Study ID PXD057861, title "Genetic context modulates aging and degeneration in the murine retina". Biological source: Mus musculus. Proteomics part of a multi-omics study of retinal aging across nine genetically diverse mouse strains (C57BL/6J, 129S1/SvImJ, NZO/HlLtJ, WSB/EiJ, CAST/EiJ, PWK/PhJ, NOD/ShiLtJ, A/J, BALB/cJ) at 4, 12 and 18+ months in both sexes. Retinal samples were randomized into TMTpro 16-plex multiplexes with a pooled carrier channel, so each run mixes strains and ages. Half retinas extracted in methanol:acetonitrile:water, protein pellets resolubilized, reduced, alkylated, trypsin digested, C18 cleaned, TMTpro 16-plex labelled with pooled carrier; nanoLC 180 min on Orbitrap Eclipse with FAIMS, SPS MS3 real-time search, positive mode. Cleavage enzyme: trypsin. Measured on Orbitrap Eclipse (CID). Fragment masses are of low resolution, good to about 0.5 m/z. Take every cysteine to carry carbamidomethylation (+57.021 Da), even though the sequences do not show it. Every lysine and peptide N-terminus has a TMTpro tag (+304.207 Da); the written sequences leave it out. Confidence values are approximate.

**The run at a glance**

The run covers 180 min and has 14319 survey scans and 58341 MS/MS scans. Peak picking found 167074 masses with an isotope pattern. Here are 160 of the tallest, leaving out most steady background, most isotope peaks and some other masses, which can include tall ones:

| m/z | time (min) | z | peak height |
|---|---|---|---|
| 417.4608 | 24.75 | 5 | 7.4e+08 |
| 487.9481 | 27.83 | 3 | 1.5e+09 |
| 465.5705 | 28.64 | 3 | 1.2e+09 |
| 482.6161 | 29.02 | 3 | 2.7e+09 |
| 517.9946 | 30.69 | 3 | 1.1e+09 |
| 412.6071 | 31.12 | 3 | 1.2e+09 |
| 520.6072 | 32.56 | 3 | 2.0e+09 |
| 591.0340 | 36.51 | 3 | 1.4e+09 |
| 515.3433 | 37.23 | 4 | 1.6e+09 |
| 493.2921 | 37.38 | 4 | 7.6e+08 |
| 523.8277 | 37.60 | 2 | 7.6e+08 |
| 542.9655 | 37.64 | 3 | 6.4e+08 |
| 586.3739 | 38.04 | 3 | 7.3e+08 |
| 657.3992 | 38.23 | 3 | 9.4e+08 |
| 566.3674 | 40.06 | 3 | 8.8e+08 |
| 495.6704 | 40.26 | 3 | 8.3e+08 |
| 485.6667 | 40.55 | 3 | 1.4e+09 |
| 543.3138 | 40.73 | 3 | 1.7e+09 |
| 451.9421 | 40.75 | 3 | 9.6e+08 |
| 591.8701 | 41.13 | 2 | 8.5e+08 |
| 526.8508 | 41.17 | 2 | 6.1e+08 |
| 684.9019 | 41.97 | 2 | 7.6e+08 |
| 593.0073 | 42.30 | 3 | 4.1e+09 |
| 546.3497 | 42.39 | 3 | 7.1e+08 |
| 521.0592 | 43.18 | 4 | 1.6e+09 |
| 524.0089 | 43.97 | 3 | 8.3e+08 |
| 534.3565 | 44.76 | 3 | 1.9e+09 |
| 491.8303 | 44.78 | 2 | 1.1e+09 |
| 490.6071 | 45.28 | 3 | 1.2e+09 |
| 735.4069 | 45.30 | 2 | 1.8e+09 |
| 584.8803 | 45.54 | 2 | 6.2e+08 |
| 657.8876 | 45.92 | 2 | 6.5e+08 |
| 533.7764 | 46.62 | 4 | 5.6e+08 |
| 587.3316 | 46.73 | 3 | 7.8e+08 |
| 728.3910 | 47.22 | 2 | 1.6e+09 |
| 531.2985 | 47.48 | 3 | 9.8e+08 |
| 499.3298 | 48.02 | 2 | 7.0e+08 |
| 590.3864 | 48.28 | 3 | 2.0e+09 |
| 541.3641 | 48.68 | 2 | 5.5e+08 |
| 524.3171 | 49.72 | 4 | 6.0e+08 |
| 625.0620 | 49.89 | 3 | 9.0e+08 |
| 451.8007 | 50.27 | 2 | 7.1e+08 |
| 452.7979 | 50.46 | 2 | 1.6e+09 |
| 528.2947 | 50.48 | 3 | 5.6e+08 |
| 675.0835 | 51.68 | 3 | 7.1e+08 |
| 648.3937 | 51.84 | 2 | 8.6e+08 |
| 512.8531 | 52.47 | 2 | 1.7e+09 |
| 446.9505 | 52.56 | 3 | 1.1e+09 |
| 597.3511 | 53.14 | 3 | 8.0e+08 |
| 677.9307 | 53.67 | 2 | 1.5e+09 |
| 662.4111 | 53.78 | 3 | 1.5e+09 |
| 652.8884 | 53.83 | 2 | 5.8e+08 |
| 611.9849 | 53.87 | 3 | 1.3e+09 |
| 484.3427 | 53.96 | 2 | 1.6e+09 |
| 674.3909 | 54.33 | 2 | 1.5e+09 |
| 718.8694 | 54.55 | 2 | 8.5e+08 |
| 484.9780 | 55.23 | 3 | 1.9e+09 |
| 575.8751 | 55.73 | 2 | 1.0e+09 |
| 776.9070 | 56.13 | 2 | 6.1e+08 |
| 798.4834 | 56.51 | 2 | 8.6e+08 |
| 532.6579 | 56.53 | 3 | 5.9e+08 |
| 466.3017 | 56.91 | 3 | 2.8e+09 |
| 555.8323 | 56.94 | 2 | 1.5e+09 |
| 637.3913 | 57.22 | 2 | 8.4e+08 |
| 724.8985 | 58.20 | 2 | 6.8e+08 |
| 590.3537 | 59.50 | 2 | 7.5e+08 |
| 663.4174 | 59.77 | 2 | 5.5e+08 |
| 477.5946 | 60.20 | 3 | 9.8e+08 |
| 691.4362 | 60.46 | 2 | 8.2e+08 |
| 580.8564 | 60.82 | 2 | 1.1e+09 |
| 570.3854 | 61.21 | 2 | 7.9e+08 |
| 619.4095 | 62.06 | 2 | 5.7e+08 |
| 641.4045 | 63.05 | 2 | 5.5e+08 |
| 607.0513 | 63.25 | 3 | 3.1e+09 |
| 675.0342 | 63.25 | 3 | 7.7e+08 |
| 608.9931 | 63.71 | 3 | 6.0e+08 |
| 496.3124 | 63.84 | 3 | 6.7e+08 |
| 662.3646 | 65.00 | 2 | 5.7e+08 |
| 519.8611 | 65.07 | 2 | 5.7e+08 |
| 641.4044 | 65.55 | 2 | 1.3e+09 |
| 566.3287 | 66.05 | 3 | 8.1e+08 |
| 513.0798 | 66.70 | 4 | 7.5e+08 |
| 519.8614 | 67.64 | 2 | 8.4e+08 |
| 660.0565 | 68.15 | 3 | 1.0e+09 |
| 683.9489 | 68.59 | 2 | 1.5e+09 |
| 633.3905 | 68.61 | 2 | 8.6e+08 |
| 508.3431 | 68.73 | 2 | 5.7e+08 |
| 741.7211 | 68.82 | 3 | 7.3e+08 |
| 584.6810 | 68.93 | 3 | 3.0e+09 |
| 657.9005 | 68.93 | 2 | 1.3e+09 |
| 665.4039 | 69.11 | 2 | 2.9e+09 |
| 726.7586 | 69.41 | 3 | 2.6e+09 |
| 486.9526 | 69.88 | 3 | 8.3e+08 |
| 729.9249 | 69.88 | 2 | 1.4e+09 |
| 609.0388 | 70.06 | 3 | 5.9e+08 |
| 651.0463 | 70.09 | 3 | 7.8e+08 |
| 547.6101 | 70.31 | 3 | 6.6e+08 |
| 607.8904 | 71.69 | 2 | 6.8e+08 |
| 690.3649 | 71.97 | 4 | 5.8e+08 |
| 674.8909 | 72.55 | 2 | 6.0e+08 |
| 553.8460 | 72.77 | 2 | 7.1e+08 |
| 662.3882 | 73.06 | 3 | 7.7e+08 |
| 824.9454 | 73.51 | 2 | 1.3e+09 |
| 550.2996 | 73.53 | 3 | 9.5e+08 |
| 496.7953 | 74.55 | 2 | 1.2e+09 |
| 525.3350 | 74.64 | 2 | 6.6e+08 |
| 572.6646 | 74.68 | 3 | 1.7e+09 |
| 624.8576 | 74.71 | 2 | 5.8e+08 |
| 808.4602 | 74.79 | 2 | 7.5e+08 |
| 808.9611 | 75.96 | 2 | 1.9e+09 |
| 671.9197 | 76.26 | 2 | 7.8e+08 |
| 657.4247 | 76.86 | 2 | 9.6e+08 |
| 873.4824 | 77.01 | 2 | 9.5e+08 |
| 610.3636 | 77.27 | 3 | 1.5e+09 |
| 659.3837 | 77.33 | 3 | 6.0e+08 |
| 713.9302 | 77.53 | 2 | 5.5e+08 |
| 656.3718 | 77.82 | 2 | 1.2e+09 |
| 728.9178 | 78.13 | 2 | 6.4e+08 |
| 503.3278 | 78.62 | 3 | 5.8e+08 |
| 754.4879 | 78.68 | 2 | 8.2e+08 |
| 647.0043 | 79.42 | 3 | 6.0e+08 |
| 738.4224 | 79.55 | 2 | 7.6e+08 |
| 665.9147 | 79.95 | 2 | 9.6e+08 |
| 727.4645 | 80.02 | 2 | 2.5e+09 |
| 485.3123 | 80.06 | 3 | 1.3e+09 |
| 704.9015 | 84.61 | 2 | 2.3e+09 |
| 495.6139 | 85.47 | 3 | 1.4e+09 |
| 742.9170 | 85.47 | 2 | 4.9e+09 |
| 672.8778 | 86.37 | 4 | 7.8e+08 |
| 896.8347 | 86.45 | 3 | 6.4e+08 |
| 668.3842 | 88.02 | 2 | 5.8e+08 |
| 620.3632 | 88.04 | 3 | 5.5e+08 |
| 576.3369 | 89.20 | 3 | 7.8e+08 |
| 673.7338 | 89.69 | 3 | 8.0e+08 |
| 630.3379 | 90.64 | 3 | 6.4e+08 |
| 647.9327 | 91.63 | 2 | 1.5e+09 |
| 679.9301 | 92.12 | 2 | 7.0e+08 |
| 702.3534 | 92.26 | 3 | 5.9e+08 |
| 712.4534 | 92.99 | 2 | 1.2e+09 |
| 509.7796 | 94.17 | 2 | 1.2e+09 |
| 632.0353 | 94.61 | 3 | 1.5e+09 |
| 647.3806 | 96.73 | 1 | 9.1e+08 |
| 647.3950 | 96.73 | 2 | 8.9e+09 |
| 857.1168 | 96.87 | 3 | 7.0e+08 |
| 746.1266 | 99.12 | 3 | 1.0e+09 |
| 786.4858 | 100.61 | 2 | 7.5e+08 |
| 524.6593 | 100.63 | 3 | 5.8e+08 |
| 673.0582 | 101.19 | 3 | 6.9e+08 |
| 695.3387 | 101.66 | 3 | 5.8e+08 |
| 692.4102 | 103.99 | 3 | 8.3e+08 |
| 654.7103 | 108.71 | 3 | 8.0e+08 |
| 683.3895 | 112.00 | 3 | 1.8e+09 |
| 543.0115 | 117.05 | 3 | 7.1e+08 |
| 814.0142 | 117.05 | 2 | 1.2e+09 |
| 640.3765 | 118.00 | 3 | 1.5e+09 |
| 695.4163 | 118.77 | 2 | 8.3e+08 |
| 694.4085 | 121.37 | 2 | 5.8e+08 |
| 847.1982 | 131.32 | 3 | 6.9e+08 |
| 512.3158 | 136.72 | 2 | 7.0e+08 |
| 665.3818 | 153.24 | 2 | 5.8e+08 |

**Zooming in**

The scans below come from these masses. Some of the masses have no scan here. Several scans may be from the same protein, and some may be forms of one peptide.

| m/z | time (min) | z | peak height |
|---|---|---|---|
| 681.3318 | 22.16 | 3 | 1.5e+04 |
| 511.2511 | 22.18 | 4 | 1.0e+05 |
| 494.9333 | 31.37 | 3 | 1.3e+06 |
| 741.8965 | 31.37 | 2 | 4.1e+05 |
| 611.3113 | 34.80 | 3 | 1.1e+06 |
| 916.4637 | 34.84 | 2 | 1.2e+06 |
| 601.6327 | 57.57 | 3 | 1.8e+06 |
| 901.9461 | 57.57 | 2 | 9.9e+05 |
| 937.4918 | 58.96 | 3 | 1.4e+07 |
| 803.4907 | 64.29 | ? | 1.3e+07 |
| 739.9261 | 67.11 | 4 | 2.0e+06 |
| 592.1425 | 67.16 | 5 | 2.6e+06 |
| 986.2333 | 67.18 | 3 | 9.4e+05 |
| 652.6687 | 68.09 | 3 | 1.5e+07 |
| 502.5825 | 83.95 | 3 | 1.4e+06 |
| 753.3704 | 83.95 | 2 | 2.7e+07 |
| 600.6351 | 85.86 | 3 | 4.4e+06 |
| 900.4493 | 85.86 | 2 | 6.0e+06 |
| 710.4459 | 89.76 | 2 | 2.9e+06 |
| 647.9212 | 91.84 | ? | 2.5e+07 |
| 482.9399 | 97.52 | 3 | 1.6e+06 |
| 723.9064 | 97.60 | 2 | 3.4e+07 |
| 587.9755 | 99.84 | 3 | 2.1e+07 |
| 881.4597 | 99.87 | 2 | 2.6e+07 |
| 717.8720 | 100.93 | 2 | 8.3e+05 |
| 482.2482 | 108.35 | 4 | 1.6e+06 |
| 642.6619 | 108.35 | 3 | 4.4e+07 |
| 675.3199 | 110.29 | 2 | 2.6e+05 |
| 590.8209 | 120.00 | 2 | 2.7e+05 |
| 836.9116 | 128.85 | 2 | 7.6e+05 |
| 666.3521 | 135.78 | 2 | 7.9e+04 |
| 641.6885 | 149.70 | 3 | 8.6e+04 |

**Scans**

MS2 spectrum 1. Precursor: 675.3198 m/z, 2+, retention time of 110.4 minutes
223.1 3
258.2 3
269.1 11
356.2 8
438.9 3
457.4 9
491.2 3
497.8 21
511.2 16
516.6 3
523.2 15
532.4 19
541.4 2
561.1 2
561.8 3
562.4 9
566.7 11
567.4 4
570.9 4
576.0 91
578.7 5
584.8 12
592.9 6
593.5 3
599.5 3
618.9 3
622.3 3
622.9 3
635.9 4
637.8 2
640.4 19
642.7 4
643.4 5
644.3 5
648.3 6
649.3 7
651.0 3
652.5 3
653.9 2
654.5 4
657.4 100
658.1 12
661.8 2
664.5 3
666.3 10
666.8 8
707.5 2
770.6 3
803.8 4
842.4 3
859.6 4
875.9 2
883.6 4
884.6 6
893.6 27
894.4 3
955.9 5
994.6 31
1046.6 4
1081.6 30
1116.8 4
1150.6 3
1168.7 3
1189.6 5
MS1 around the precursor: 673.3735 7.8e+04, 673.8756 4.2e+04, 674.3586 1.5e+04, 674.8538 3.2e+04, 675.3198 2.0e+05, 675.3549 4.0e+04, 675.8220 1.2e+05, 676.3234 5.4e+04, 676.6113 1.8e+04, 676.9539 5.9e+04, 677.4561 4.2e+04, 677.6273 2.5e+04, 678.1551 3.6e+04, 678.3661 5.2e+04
Assigned peaks: 269.1 y2 +SY | 356.2 y3 +S | 457.4 y4 +T | 643.4 y5 +W | 859.6 y7 +DT | 707.5 b3 +WDT | 893.6 b4 +W | 994.6 b5 +T | 1081.6 b6 +S | 1168.7 b7 +S | 1150.6 b7-H2O | 666.3 p-H2O++ | 894.4 b4 iso1
ID: WDTWTSSY (confidence 0.99)
From: Beta-crystallin B1 (Crybb1, Q9WVJ5)

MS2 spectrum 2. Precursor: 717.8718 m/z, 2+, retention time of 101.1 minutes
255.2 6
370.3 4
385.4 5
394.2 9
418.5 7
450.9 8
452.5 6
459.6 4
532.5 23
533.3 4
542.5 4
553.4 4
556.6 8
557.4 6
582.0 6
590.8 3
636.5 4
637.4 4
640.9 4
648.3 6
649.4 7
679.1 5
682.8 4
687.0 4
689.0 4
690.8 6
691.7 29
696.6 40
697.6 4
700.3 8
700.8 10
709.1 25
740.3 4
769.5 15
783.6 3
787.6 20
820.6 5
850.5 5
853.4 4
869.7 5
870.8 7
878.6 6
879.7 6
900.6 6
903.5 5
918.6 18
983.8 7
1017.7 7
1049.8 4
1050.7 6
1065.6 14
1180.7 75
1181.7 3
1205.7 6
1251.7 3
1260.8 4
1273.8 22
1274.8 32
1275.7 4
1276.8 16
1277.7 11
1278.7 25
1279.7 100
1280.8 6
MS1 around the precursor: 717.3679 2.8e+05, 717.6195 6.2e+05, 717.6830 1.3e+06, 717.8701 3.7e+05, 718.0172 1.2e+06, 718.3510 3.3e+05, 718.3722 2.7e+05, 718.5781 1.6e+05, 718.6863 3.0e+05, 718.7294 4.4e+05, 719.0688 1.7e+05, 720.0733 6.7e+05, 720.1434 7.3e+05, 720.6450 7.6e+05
Assigned peaks: 255.2 y2 +VH | 370.3 y3 +D | 648.3 y5 +MF | 903.5 y8 +PAS | 452.5 y8++ | 1017.7 y9 +N | 418.5 b1 +I | 532.5 b2 +N | 700.8 b4 +PA | 787.6 b5 +S | 918.6 b6 +M | 1065.6 b7 +F | 1180.7 b8 +D | 1279.7 b9 +V | 769.5 b5-H2O | 900.6 b6-H2O | 1251.7 a9 | 709.1 p-H2O++ | 1181.7 b8 iso1 | 1280.8 b9 iso1
ID: INPASMFDVH (confidence 0.99)
From: Glycogen phosphorylase, brain form (Pygb, Q8CI94)

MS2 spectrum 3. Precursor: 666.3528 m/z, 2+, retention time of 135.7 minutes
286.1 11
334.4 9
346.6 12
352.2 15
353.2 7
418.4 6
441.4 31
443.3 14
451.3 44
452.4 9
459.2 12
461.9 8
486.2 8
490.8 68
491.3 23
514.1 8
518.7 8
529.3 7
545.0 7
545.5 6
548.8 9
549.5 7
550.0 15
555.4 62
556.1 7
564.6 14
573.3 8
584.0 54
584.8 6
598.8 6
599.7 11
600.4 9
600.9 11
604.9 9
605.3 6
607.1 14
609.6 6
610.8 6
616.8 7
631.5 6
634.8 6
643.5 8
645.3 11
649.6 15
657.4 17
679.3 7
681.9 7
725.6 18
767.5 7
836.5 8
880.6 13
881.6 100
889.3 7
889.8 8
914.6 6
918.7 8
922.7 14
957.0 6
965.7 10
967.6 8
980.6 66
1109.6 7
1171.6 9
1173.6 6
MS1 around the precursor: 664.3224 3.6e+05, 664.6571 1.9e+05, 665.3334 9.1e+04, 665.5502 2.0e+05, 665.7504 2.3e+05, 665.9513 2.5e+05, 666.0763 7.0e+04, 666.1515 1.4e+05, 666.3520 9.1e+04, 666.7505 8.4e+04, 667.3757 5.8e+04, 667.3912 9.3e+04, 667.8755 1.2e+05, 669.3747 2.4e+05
Assigned peaks: 352.2 y3 +EGF | 451.3 y4 +V | 767.5 y7 +CGV | 880.6 y8 +L | 725.6 b3 +FLC | 881.6 b5 +GV | 980.6 b6 +V | 1109.6 b7 +E | 657.4 p-H2O++
ID: FLCGVVEGF (confidence 0.99)
From: Protein O-GlcNAcase (Oga, Q9EQQ9)

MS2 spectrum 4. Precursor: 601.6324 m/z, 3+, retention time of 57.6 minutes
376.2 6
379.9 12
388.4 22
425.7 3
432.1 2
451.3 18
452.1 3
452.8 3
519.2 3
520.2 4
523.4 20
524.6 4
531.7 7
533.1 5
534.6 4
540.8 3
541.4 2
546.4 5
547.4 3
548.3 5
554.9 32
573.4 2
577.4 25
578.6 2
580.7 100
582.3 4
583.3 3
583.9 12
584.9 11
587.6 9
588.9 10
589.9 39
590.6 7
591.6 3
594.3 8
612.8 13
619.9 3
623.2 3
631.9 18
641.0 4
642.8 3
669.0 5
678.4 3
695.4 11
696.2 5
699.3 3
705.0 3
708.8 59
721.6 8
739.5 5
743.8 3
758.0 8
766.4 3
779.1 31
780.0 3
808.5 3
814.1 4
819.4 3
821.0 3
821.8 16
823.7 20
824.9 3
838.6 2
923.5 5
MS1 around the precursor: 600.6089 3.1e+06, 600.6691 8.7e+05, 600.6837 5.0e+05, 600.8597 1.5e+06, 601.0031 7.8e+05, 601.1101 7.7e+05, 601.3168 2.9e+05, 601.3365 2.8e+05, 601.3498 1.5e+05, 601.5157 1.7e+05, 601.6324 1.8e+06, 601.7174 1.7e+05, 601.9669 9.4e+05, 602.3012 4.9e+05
Assigned peaks: 376.2 y3 +SNR | 523.4 y4 +F | 594.3 y5 +A | 695.4 y6 +T | 766.4 y7 +A | 808.5 b5 | 923.5 b6 +D | 554.9 b8++ +NA | 577.4 y5-NH3 | 678.4 y6-NH3 | 631.9 b10-H2O++ | 578.6 y5-NH3 iso1
ID: SESLSDNATAFSNR (confidence 0.95)
From: Vesicle-associated membrane protein 4 (Vamp4, O70480)

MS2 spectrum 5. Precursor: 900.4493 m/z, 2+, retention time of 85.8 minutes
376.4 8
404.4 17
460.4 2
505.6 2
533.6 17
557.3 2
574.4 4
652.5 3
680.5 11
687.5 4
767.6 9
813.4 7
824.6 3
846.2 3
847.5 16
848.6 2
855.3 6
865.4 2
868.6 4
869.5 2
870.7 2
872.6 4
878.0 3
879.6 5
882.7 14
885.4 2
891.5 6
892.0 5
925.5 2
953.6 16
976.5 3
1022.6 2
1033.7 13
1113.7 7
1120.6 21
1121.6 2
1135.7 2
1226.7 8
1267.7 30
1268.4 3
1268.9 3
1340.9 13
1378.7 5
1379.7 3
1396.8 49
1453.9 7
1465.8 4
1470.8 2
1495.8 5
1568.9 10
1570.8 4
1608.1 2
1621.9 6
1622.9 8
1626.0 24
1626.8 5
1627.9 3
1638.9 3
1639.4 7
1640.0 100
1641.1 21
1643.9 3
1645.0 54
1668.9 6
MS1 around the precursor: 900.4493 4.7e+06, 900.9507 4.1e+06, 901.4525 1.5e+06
Assigned peaks: 460.4 y4 | 574.4 y5 +N | 687.5 y6 +L | 847.5 y7 +C | 976.5 y8 +E | 1033.7 y9 +G | 1120.6 y10 +S | 1267.7 y11 +F | 1396.8 y12 +E | 404.4 b1 +V | 533.6 b2 +E | 680.5 b3 +F | 767.6 b4 +S | 824.6 b5 +G | 953.6 b6 +E | 1113.7 b7 +C | 1226.7 b8 +L | 1340.9 b9 +N | 1453.9 b10 +L | 1626.0 b12 +GD | 557.3 y5-NH3 | 1378.7 y12-H2O | 376.4 a1 | 505.6 a2 | 652.5 a3 | 891.5 p-H2O++ | 848.6 y7 iso1 | 1121.6 y10 iso1 | 1626.8 b12 iso1
ID: VEFSGECLNLGDR (confidence 0.99)
From: Beta-crystallin B1 (Crybb1, Q9WVJ5)

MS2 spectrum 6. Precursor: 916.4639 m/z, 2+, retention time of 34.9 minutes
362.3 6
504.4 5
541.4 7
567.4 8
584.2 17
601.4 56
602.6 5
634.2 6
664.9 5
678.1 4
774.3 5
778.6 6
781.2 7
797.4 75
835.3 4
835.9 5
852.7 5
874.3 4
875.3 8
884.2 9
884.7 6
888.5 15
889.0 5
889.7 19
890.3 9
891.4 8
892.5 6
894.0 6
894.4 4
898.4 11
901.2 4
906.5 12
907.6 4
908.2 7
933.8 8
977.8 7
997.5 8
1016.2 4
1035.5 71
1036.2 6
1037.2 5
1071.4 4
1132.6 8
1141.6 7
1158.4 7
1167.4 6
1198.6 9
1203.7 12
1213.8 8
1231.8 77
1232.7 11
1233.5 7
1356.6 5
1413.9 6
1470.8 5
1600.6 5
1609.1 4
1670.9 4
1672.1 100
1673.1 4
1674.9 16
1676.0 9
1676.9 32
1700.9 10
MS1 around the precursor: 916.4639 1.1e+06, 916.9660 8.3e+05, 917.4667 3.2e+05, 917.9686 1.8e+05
Assigned peaks: 504.4 y5 | 601.4 y6 +P | 797.4 y8 +PV | 997.5 y10 +AE | 1141.6 y12 +SG | 1198.6 y13 +G | 1356.6 y15 +GT | 1470.8 y17 +GG | 362.3 b1 +G | 634.2 b5 | 778.6 b7 +GS | 835.3 b8 +G | 906.5 b9 +A | 1035.5 b10 +E | 1132.6 b11 +P | 1231.8 b12 +V | 584.2 y6-NH3 | 888.5 b9-H2O | 1203.7 a12 | 1232.7 b12 iso1
ID: GGGGTGSGAEPVPGASNR (confidence 0.99)
From: Protein unc-119 homolog A (Unc119, Q9Z2R6)

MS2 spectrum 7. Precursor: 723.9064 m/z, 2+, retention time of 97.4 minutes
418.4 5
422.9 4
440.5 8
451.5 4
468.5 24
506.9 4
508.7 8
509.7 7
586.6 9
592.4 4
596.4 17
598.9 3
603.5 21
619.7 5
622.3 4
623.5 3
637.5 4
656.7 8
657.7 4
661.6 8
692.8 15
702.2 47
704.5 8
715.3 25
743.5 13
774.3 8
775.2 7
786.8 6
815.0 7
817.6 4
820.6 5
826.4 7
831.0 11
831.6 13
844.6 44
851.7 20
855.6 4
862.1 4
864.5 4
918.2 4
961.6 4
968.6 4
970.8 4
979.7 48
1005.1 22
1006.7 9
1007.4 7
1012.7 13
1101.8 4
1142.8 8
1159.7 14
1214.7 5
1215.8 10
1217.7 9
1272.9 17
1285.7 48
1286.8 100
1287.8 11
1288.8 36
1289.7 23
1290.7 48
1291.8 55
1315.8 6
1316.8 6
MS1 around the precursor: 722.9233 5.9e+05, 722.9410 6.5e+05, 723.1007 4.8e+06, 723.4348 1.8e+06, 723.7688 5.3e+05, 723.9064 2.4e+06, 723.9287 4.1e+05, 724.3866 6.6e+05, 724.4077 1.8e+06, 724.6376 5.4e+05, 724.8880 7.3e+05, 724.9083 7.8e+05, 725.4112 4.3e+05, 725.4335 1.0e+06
Assigned peaks: 603.5 y5 | 704.5 y6 +T | 851.7 y7 +F | 979.7 y8 +Q | 468.5 b1 +Y | 596.4 b2 +Q | 743.5 b3 +F | 844.6 b4 +T | 1012.7 b6 +PA | 1159.7 b7 +F | 1272.9 b8 +L | 418.4 y3-NH3 | 586.6 y5-NH3 | 961.6 y8-H2O | 1142.8 b7-NH3 | 440.5 a1 | 715.3 p-H2O++
ID: YQFTPAFLR (confidence 0.99)
From: Protein unc-119 homolog A (Unc119, Q9Z2R6) (or a close relative)

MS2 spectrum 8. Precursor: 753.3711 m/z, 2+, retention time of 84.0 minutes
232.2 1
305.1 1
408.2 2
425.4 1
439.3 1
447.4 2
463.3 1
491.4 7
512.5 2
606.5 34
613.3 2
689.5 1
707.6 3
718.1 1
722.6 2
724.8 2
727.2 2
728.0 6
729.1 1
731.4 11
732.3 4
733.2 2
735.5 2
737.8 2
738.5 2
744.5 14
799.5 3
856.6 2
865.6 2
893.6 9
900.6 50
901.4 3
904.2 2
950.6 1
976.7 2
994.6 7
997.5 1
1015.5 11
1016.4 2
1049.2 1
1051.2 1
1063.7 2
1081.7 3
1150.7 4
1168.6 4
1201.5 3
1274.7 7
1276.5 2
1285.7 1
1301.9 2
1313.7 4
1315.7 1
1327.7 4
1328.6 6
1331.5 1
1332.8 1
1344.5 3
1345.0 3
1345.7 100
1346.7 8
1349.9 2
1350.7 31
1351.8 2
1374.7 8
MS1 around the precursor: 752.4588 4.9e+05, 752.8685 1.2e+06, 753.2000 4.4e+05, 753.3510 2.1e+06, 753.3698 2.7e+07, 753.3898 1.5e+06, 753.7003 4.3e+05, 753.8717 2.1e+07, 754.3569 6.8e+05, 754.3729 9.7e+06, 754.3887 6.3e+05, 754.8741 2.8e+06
Relative to scan 1, the neutral mass is about 156.10 Da heavier. Shared peaks include that scan's b3, b4, b5, b6 and b7. Moved by the same mass: that scan's y5 to 799.5 (y6 here), y7 to 1015.5 (y8 here).
Assigned peaks: 799.5 y6 | 900.6 y7 +T | 1015.5 y8 +D | 491.4 b1 +W | 606.5 b2 +D | 707.6 b3 +T | 893.6 b4 +W | 994.6 b5 +T | 1081.7 b6 +S | 1168.6 b7 +S | 1063.7 b6-H2O | 1150.7 b7-H2O | 1313.7 b8-H2O | 744.5 p-H2O++ | 1016.4 y8 iso1
ID: WDTWTSSYR (confidence 0.99)
From: Beta-crystallin B1 (Crybb1, Q9WVJ5)

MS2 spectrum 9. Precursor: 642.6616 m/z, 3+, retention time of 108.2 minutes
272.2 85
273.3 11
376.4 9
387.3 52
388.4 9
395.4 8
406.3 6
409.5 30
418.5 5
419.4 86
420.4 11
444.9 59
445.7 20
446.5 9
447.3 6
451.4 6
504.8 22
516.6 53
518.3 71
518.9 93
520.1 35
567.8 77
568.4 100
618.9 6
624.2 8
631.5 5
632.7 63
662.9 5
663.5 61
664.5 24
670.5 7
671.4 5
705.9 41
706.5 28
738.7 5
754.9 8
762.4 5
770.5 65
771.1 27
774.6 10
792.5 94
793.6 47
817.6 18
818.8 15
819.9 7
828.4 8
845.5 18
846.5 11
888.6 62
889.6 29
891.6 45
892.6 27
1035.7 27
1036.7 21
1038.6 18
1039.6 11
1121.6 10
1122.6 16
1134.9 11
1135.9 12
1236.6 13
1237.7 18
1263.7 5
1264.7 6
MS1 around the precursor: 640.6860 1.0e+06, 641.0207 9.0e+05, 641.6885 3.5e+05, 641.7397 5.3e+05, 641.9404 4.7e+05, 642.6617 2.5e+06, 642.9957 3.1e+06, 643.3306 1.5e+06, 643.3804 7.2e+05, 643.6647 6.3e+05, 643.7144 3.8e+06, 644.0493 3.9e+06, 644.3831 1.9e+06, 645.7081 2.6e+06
Assigned peaks: 272.2 y2 +PR | 387.3 y3 +D | 663.5 y5 +FE | 792.5 y6 +E | 891.6 y7 +V | 1038.6 y8 +F | 419.4 b1 +N | 670.5 b4 +PPG | 817.6 b5 +F | 409.5 b5++ | 888.6 b6 +A | 1035.7 b7 +F | 518.3 b7++ | 1134.9 b8 +V | 567.8 b8++ | 1263.7 b9 +E | 632.7 b9++ | 770.5 b11++ +FE | 705.9 y12++ or b10++ | 388.4 y3 iso1 | 420.4 b1 iso1 | 664.5 y5 iso1 | 793.6 y6 iso1 | 889.6 b6 iso1 | 892.6 y7 iso1 | 1036.7 b7 iso1 | 1039.6 y8 iso1
ID: NPPGFAFVEFEDPR (confidence 0.99)
From: Serine/arginine-rich splicing factor 3 (Srsf3, P84104) (or a close relative)

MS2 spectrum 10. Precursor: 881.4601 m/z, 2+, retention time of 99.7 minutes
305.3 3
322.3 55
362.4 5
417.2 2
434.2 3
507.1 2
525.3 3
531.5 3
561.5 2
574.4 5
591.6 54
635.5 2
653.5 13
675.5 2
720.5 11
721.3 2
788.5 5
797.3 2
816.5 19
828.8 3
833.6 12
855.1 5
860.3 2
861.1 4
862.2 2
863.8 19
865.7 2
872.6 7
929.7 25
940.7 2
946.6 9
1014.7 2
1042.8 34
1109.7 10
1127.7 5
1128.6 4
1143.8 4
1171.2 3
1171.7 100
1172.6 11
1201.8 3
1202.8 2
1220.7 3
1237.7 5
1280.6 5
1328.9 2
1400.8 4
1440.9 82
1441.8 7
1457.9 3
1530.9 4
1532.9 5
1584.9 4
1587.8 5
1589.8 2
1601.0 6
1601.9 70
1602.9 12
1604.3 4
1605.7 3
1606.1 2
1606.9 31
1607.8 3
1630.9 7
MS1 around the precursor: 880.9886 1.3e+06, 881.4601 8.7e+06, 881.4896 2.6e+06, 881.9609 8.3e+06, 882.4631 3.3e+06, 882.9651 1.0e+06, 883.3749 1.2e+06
Assigned peaks: 322.3 y2 +FR | 591.6 y5 +PGD | 720.5 y6 +E | 833.6 y7 +L | 946.6 y8 +L | 1109.7 y9 +Y | 1237.7 y10 +Q | 1400.8 y11 +Y | 362.4 b1 +G | 525.3 b2 +Y | 653.5 b3 +Q | 816.5 b4 +Y | 929.7 b5 +L | 1042.8 b6 +L | 1171.7 b7 +E | 1440.9 b10 +PGD | 1587.8 b11 +F | 305.3 y2-NH3 | 574.4 y5-NH3 | 1220.7 y10-NH3 | 635.5 b3-H2O | 788.5 a4 | 1014.7 a6 | 1143.8 a7 | 872.6 p-H2O++ | 721.3 y6 iso1 | 1172.6 b7 iso1 | 1441.8 b10 iso1
ID: GYQYLLEPGDFR (confidence 0.99)
From: Beta-crystallin B1 (Crybb1, Q9WVJ5)

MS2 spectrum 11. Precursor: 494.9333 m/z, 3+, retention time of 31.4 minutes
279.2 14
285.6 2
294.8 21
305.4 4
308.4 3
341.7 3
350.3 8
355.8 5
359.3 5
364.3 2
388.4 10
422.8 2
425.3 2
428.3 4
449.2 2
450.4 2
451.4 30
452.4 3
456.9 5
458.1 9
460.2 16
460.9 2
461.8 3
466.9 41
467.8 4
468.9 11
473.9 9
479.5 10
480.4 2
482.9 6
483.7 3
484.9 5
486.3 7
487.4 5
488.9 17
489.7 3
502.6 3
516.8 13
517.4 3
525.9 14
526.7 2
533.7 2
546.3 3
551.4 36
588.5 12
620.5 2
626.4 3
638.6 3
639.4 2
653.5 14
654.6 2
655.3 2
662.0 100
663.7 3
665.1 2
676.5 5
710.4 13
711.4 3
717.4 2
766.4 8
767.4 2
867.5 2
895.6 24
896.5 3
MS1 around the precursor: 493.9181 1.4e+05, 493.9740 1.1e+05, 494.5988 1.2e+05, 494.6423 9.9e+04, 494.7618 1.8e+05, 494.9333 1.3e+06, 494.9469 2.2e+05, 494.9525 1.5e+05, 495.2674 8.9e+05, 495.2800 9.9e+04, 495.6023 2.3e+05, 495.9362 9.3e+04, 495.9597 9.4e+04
Assigned peaks: 451.4 y1 +K | 588.5 y2 +H | 294.8 y2++ | 466.9 y5++ +SQE | 551.4 b2 +MD | 638.6 b3 +S | 766.4 b4 +Q | 895.6 b5 +E | 516.8 b6++ +H | 458.1 y5-H2O++ | 350.3 y6+++ or y3-H2O++ | 452.4 y1 iso1 | 767.4 b4 iso1 | 896.5 b5 iso1
ID: MDSQEHK (confidence 0.95)
From: Beta-crystallin B1 (Crybb1, Q9WVJ5)

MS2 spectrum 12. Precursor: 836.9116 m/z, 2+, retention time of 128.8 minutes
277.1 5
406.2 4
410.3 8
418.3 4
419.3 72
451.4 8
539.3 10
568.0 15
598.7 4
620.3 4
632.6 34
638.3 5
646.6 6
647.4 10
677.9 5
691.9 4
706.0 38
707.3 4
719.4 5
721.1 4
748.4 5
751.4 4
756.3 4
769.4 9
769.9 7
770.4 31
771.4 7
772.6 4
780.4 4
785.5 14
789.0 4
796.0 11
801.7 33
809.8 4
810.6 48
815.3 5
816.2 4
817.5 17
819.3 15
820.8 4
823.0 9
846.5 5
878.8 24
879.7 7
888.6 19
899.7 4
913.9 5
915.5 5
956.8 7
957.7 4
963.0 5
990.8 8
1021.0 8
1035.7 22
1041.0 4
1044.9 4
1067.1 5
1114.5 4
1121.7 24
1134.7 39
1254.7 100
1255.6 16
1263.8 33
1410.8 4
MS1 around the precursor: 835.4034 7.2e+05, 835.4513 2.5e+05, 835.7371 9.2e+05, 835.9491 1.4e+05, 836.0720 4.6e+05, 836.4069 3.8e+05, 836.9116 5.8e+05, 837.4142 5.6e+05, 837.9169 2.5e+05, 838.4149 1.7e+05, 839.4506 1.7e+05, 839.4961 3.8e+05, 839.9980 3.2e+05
Compared with scan 9, this peptide measures about 253.15 Da lighter. Shared peaks include scan 9's b1, b5, b6, b7, b8 and b9. Shifted by that mass: scan 9's y5 to 410.3 (y3 here), y6 to 539.3 (y4 here), y7 to 638.3 (y5 here), y8 to 785.5 (y6 here).
Assigned peaks: 410.3 y3 +FED | 539.3 y4 +E | 638.3 y5 +V | 785.5 y6 +F | 1254.7 y11 | 419.3 b1 +N | 817.5 b5 | 888.6 b6 +A | 1035.7 b7 +F | 1134.7 b8 +V | 1263.8 b9 +E | 1410.8 b10 +F | 620.3 y5-H2O | 1255.6 y11 iso1
ID: NPPGFAFVEFED (confidence 0.99)
From: Serine/arginine-rich splicing factor 3 (Srsf3, P84104) (or a close relative)

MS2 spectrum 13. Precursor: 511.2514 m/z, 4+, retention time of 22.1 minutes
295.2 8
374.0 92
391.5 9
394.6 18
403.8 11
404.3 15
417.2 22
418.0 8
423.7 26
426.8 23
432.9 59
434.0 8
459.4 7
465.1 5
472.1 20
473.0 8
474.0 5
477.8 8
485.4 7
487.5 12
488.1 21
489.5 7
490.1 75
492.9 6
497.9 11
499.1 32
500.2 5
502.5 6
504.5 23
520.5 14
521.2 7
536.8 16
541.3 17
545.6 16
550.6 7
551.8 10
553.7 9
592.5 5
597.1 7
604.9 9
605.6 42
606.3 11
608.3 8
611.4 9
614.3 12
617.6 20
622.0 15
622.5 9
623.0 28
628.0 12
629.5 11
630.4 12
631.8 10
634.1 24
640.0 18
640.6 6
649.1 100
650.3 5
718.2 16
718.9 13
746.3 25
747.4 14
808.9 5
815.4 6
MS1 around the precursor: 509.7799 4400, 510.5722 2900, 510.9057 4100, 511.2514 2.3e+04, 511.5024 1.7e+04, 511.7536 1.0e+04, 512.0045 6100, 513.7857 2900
Assigned peaks: 649.1 y5 | 746.3 y6 +P | 417.2 y7++ +S | 295.2 b2++ +QR | 472.1 b5++ +PQE | 536.8 b6++ +E | 605.6 b7++ +H | 374.0 y3-NH3 or y6++ | 432.9 b8+++ or b1 | 747.4 y6 iso1
ID: QRPQEEHSPEESER (confidence 0.99)
From: Large ribosomal subunit protein mL40 (Mrpl40, Q9Z2Q5)

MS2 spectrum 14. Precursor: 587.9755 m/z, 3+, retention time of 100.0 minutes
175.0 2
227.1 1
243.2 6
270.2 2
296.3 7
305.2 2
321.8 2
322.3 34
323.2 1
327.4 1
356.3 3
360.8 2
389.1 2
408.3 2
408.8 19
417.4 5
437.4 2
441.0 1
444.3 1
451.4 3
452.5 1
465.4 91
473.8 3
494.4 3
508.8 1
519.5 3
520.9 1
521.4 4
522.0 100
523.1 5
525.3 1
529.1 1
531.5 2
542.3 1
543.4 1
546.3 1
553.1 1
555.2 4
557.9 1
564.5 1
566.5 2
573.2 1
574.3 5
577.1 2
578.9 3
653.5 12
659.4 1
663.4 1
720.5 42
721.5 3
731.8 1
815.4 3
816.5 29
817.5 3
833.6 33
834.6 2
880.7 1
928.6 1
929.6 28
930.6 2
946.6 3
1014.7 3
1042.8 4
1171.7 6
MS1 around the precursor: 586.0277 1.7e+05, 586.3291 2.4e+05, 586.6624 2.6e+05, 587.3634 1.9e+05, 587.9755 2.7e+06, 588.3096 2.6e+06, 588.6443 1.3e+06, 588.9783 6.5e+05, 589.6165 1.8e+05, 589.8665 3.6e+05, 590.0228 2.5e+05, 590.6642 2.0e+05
Same neutral mass as scan 10, at another charge and at about the same time. The peaks in common include that scan's b4, b5, b6, b7, y2, y6, y7 and y8.
Assigned peaks: 322.3 y2 +FR | 494.4 y4 +GD | 296.3 y5++ +P | 720.5 y6 +E | 833.6 y7 +L | 417.4 y7++ | 946.6 y8 +L | 473.8 y8++ | 653.5 b3 +GYQ | 816.5 b4 +Y | 929.6 b5 +L | 1042.8 b6 +L | 522.0 b6++ | 1171.7 b7 +E | 305.2 y2-NH3 | 574.3 y5-NH3 | 721.5 y6 iso1 | 817.5 b4 iso1 | 834.6 y7 iso1 | 930.6 b5 iso1
ID: GYQYLLEPGDFR (confidence 0.99)
From: Beta-crystallin B1 (Crybb1, Q9WVJ5)

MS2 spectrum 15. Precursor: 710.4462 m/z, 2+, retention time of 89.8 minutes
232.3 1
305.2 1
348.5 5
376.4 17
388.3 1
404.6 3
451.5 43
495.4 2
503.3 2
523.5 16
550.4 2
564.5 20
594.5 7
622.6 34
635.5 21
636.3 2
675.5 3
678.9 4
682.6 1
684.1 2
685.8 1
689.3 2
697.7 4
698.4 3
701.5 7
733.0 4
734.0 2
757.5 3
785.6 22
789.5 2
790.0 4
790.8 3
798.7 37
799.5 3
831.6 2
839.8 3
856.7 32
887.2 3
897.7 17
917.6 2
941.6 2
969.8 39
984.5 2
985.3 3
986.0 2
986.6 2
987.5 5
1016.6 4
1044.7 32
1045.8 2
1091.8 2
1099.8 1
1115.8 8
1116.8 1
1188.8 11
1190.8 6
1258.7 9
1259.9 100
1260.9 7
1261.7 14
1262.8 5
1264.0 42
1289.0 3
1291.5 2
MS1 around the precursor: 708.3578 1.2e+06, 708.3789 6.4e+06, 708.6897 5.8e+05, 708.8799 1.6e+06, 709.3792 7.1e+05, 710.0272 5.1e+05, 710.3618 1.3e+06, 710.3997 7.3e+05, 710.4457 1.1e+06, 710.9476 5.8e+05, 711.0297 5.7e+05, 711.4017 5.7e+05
Assigned peaks: 451.5 y1 +K | 564.5 y2 +I | 635.5 y3 +A | 798.7 y4 +Y | 897.7 y5 +V | 1044.7 y6 +F | 376.4 b1 +A | 523.5 b2 +F | 622.6 b3 +V | 785.6 b4 +Y | 856.7 b5 +A | 969.8 b6 +I | 348.5 a1 | 594.5 a3 | 757.5 a4 | 701.5 p-H2O++ | 799.5 y4 iso1 | 1045.8 y6 iso1
ID: AFVYAIK (confidence 0.99)
From: Transmembrane 9 superfamily member 3 (Tm9sf3, Q9ET30)

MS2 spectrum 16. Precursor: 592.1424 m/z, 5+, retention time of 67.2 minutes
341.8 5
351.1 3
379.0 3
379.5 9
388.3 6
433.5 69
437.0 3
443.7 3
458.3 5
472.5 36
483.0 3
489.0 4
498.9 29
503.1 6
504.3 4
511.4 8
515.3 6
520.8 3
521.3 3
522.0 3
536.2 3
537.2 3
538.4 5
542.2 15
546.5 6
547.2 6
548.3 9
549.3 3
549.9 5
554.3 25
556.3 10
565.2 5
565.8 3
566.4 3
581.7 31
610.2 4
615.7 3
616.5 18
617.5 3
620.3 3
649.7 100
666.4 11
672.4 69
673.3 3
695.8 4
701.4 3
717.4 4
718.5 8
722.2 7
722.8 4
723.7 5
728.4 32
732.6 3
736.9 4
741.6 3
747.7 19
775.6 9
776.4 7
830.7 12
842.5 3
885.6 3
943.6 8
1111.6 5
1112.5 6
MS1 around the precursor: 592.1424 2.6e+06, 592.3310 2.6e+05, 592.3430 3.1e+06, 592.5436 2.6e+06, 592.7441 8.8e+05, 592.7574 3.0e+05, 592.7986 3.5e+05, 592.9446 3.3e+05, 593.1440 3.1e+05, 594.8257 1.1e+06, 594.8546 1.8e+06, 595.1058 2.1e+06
Assigned peaks: 649.7 y10++ | 747.7 y12++ +PV | 616.5 y16+++ | 672.4 y18+++ +PA | 728.4 y20+++ +PA | 718.5 b5 | 775.6 b6 +G | 830.7 b16++ | 433.5 b2 or y1-H2O | 472.5 y6++ or b8++
ID: GAPSTGPAPAPGPTPVPASVPRPAAK (confidence 0.90)
From: Beta-crystallin B1 (Crybb1, Q9WVJ5)

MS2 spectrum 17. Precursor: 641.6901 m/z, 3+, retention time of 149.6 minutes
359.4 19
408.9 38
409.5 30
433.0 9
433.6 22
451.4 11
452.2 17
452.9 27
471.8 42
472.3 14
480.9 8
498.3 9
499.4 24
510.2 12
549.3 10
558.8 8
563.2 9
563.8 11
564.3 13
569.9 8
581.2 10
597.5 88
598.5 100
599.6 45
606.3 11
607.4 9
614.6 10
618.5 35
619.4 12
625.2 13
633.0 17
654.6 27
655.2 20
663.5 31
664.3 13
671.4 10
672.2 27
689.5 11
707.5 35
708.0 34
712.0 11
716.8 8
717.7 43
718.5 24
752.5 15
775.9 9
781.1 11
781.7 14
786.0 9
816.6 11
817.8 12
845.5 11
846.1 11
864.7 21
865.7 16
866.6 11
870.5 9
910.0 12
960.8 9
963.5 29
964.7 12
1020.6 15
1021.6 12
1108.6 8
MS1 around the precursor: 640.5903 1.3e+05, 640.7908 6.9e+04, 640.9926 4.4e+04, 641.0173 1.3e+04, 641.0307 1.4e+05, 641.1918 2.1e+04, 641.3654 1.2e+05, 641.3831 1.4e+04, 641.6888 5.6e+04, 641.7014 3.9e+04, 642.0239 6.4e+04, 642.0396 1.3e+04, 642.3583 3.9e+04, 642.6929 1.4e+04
Assigned peaks: 510.2 y4 | 581.2 y5 +A | 963.5 y8 +PWV | 1020.6 y9 +G | 618.5 b3 +SLI | 717.7 b4 +V | 816.6 b5 +V | 408.9 b5++ | 960.8 b7 +SG | 480.9 b7++ | 672.2 b10++ +PWV | 707.5 b11++ +A | 781.1 b12++ +F | 845.5 b13++ +E | 471.8 b7-H2O++ | 619.4 b3 iso1 | 718.5 b4 iso1 | 964.7 y8 iso1 | 1021.6 y9 iso1
ID: SLIVVSGPWVAFEQS (confidence 0.90)
From: Beta-crystallin B1 (Crybb1, Q9WVJ5)

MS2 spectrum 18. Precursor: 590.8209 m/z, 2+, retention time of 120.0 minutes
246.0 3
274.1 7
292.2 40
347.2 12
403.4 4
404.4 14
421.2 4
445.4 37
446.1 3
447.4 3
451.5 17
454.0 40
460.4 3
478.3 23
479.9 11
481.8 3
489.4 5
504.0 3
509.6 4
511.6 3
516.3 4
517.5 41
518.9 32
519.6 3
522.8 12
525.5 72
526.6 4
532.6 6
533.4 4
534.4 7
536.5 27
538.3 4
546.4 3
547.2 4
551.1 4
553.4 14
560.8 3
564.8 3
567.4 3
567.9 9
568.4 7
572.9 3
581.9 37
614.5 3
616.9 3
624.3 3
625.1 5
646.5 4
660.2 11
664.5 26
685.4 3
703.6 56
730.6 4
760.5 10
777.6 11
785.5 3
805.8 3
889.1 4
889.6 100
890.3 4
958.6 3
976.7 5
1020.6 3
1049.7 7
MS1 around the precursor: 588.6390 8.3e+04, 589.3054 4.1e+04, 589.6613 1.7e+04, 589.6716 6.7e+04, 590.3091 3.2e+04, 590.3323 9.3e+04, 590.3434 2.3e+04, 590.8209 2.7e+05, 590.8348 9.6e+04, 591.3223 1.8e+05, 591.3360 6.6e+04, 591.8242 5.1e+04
Assigned peaks: 292.2 y2 +CL | 421.2 y3 +E | 478.3 y4 +G | 664.5 y5 +W | 777.6 y6 +L | 404.4 b1 +V | 517.5 b2 +L | 703.6 b3 +W | 760.5 b4 +G | 889.6 b5 +E | 1049.7 b6 +C | 460.4 y4-H2O | 685.4 b3-H2O | 489.4 a2 | 581.9 p-H2O++
ID: VLWGECL (confidence 0.99)
From: Arsenite methyltransferase (As3mt, Q91WU5)

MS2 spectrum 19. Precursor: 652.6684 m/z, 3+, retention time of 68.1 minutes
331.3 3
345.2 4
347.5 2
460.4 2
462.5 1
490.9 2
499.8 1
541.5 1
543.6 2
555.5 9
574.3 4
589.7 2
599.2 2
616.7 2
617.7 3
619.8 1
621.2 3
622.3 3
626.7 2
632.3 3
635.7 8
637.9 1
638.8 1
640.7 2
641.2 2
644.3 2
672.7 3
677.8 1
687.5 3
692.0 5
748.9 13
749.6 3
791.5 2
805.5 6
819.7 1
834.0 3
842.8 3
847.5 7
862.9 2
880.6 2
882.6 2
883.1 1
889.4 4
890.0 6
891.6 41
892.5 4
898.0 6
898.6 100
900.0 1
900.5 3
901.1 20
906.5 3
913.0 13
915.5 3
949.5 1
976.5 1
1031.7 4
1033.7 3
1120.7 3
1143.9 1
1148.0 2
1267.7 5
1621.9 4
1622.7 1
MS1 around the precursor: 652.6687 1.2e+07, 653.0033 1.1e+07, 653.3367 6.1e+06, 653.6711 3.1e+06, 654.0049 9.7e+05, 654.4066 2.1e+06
Relative to scan 5, this peptide measures about 156.10 Da heavier. The peaks in common include that scan's y4, y5, y6, y7, y8, y9, y10 and y11.
Assigned peaks: 460.4 y4 | 574.3 y5 +N | 687.5 y6 +L | 847.5 y7 +C | 976.5 y8 +E | 1033.7 y9 +G | 1120.7 y10 +S | 1267.7 y11 +F | 490.9 b6++ | 555.5 b7++ +E | 635.7 b8++ +C | 692.0 b9++ +L | 805.5 b11++ +NL | 834.0 b12++ +G | 891.6 b13++ +D | 906.5 b5-NH3 | 882.6 b13-H2O++
ID: RVEFSGECLNLGDR (confidence 0.99)
From: Beta-crystallin B1 (Crybb1, Q9WVJ5)

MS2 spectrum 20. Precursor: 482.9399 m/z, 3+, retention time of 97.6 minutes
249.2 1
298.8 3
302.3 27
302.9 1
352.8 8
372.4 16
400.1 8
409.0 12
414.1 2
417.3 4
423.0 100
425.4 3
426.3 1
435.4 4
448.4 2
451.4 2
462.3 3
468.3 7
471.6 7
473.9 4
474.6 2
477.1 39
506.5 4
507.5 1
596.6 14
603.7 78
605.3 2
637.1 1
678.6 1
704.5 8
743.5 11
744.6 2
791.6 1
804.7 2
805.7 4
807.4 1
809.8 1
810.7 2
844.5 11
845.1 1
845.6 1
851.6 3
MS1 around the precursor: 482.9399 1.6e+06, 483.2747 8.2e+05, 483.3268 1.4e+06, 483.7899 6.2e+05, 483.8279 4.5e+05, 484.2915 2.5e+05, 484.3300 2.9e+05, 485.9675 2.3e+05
The same neutral mass as scan 7, at another charge and at about the same time. Recurring here: that scan's b1, b2, b3, b4, y6 and y7.
Assigned peaks: 435.4 y3 +FLR | 506.5 y4 +A | 302.3 y5++ +P | 704.5 y6 +T | 352.8 y6++ | 851.6 y7 +F | 468.3 b1 +Y | 596.6 b2 +Q | 298.8 b2++ | 743.5 b3 +F | 372.4 b3++ | 844.5 b4 +T | 423.0 b4++ | 471.6 b5++ +P | 462.3 b5-H2O++ | 477.1 p-H2O+++ | 507.5 y4 iso1 | 744.6 b3 iso1
ID: YQFTPAFLR (confidence 0.99)
From: Protein unc-119 homolog A (Unc119, Q9Z2R6) (or a close relative)

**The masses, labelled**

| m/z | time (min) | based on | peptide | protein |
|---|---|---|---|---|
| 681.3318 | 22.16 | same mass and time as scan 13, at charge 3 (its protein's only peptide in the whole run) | QRPQEEHSPEESER | Mrpl40 (rests on one peptide) |
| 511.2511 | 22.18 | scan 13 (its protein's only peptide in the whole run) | QRPQEEHSPEESER | Mrpl40 (rests on one peptide) |
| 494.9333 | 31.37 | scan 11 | MDSQEHK | Crybb1 |
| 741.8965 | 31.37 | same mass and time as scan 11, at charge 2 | MDSQEHK | Crybb1 |
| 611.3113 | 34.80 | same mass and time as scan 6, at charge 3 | GGGGTGSGAEPVPGASNR | Unc119 |
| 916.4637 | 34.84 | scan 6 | GGGGTGSGAEPVPGASNR | Unc119 |
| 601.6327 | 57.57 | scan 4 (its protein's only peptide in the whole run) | SESLSDNATAFSNR | Vamp4 (rests on one peptide) |
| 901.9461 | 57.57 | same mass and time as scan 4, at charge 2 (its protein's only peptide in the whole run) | SESLSDNATAFSNR | Vamp4 (rests on one peptide) |
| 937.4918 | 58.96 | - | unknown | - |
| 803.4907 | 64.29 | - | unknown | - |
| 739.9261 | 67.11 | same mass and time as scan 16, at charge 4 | GAPSTGPAPAPGPTPVPASVPRPAAK | Crybb1 |
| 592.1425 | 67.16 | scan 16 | GAPSTGPAPAPGPTPVPASVPRPAAK | Crybb1 |
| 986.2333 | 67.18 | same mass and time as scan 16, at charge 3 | GAPSTGPAPAPGPTPVPASVPRPAAK | Crybb1 |
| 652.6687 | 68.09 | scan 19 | RVEFSGECLNLGDR | Crybb1 |
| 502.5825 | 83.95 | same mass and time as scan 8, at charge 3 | WDTWTSSYR | Crybb1 |
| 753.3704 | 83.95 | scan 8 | WDTWTSSYR | Crybb1 |
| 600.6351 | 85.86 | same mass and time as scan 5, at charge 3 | VEFSGECLNLGDR | Crybb1 |
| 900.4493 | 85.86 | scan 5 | VEFSGECLNLGDR | Crybb1 |
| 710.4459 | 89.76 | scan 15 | AFVYAIK | Tm9sf3 |
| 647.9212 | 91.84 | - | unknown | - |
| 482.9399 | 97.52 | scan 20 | YQFTPAFLR | Unc119 (or a close relative) |
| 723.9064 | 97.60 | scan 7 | YQFTPAFLR | Unc119 (or a close relative) |
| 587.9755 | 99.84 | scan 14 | GYQYLLEPGDFR | Crybb1 |
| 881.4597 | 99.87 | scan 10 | GYQYLLEPGDFR | Crybb1 |
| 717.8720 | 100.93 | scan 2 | INPASMFDVH | Pygb |
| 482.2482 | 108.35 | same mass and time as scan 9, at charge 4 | NPPGFAFVEFEDPR | Srsf3 (or a close relative) |
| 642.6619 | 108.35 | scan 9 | NPPGFAFVEFEDPR | Srsf3 (or a close relative) |
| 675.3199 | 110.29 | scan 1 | WDTWTSSY | Crybb1 |
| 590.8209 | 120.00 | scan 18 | VLWGECL | As3mt |
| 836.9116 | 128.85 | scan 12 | NPPGFAFVEFED | Srsf3 (or a close relative) |
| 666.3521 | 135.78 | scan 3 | FLCGVVEGF | Oga |
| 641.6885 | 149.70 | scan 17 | SLIVVSGPWVAFEQS | Crybb1 |

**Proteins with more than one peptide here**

- Scans 1, 5, 8, 10, 11, 14, 16, 17 and 19: 8 peptides of Beta-crystallin B1 (Crybb1, Q9WVJ5). These scans cover residues 23-48, 71-84, 91-105, 122-130, 142-148 and 201-212 of its 250 residues.
- Scans 6, 7 and 20: 2 peptides of Protein unc-119 homolog A (Unc119, Q9Z2R6). These scans cover residues 6-23 and 131-139 of its 240 residues. 1 of the peptides could also come from a close relative.
- Scans 9 and 12: 2 peptides of Serine/arginine-rich splicing factor 3 (Srsf3, P84104). These scans cover residues 44-57 of its 164 residues. Each could also come from a close relative.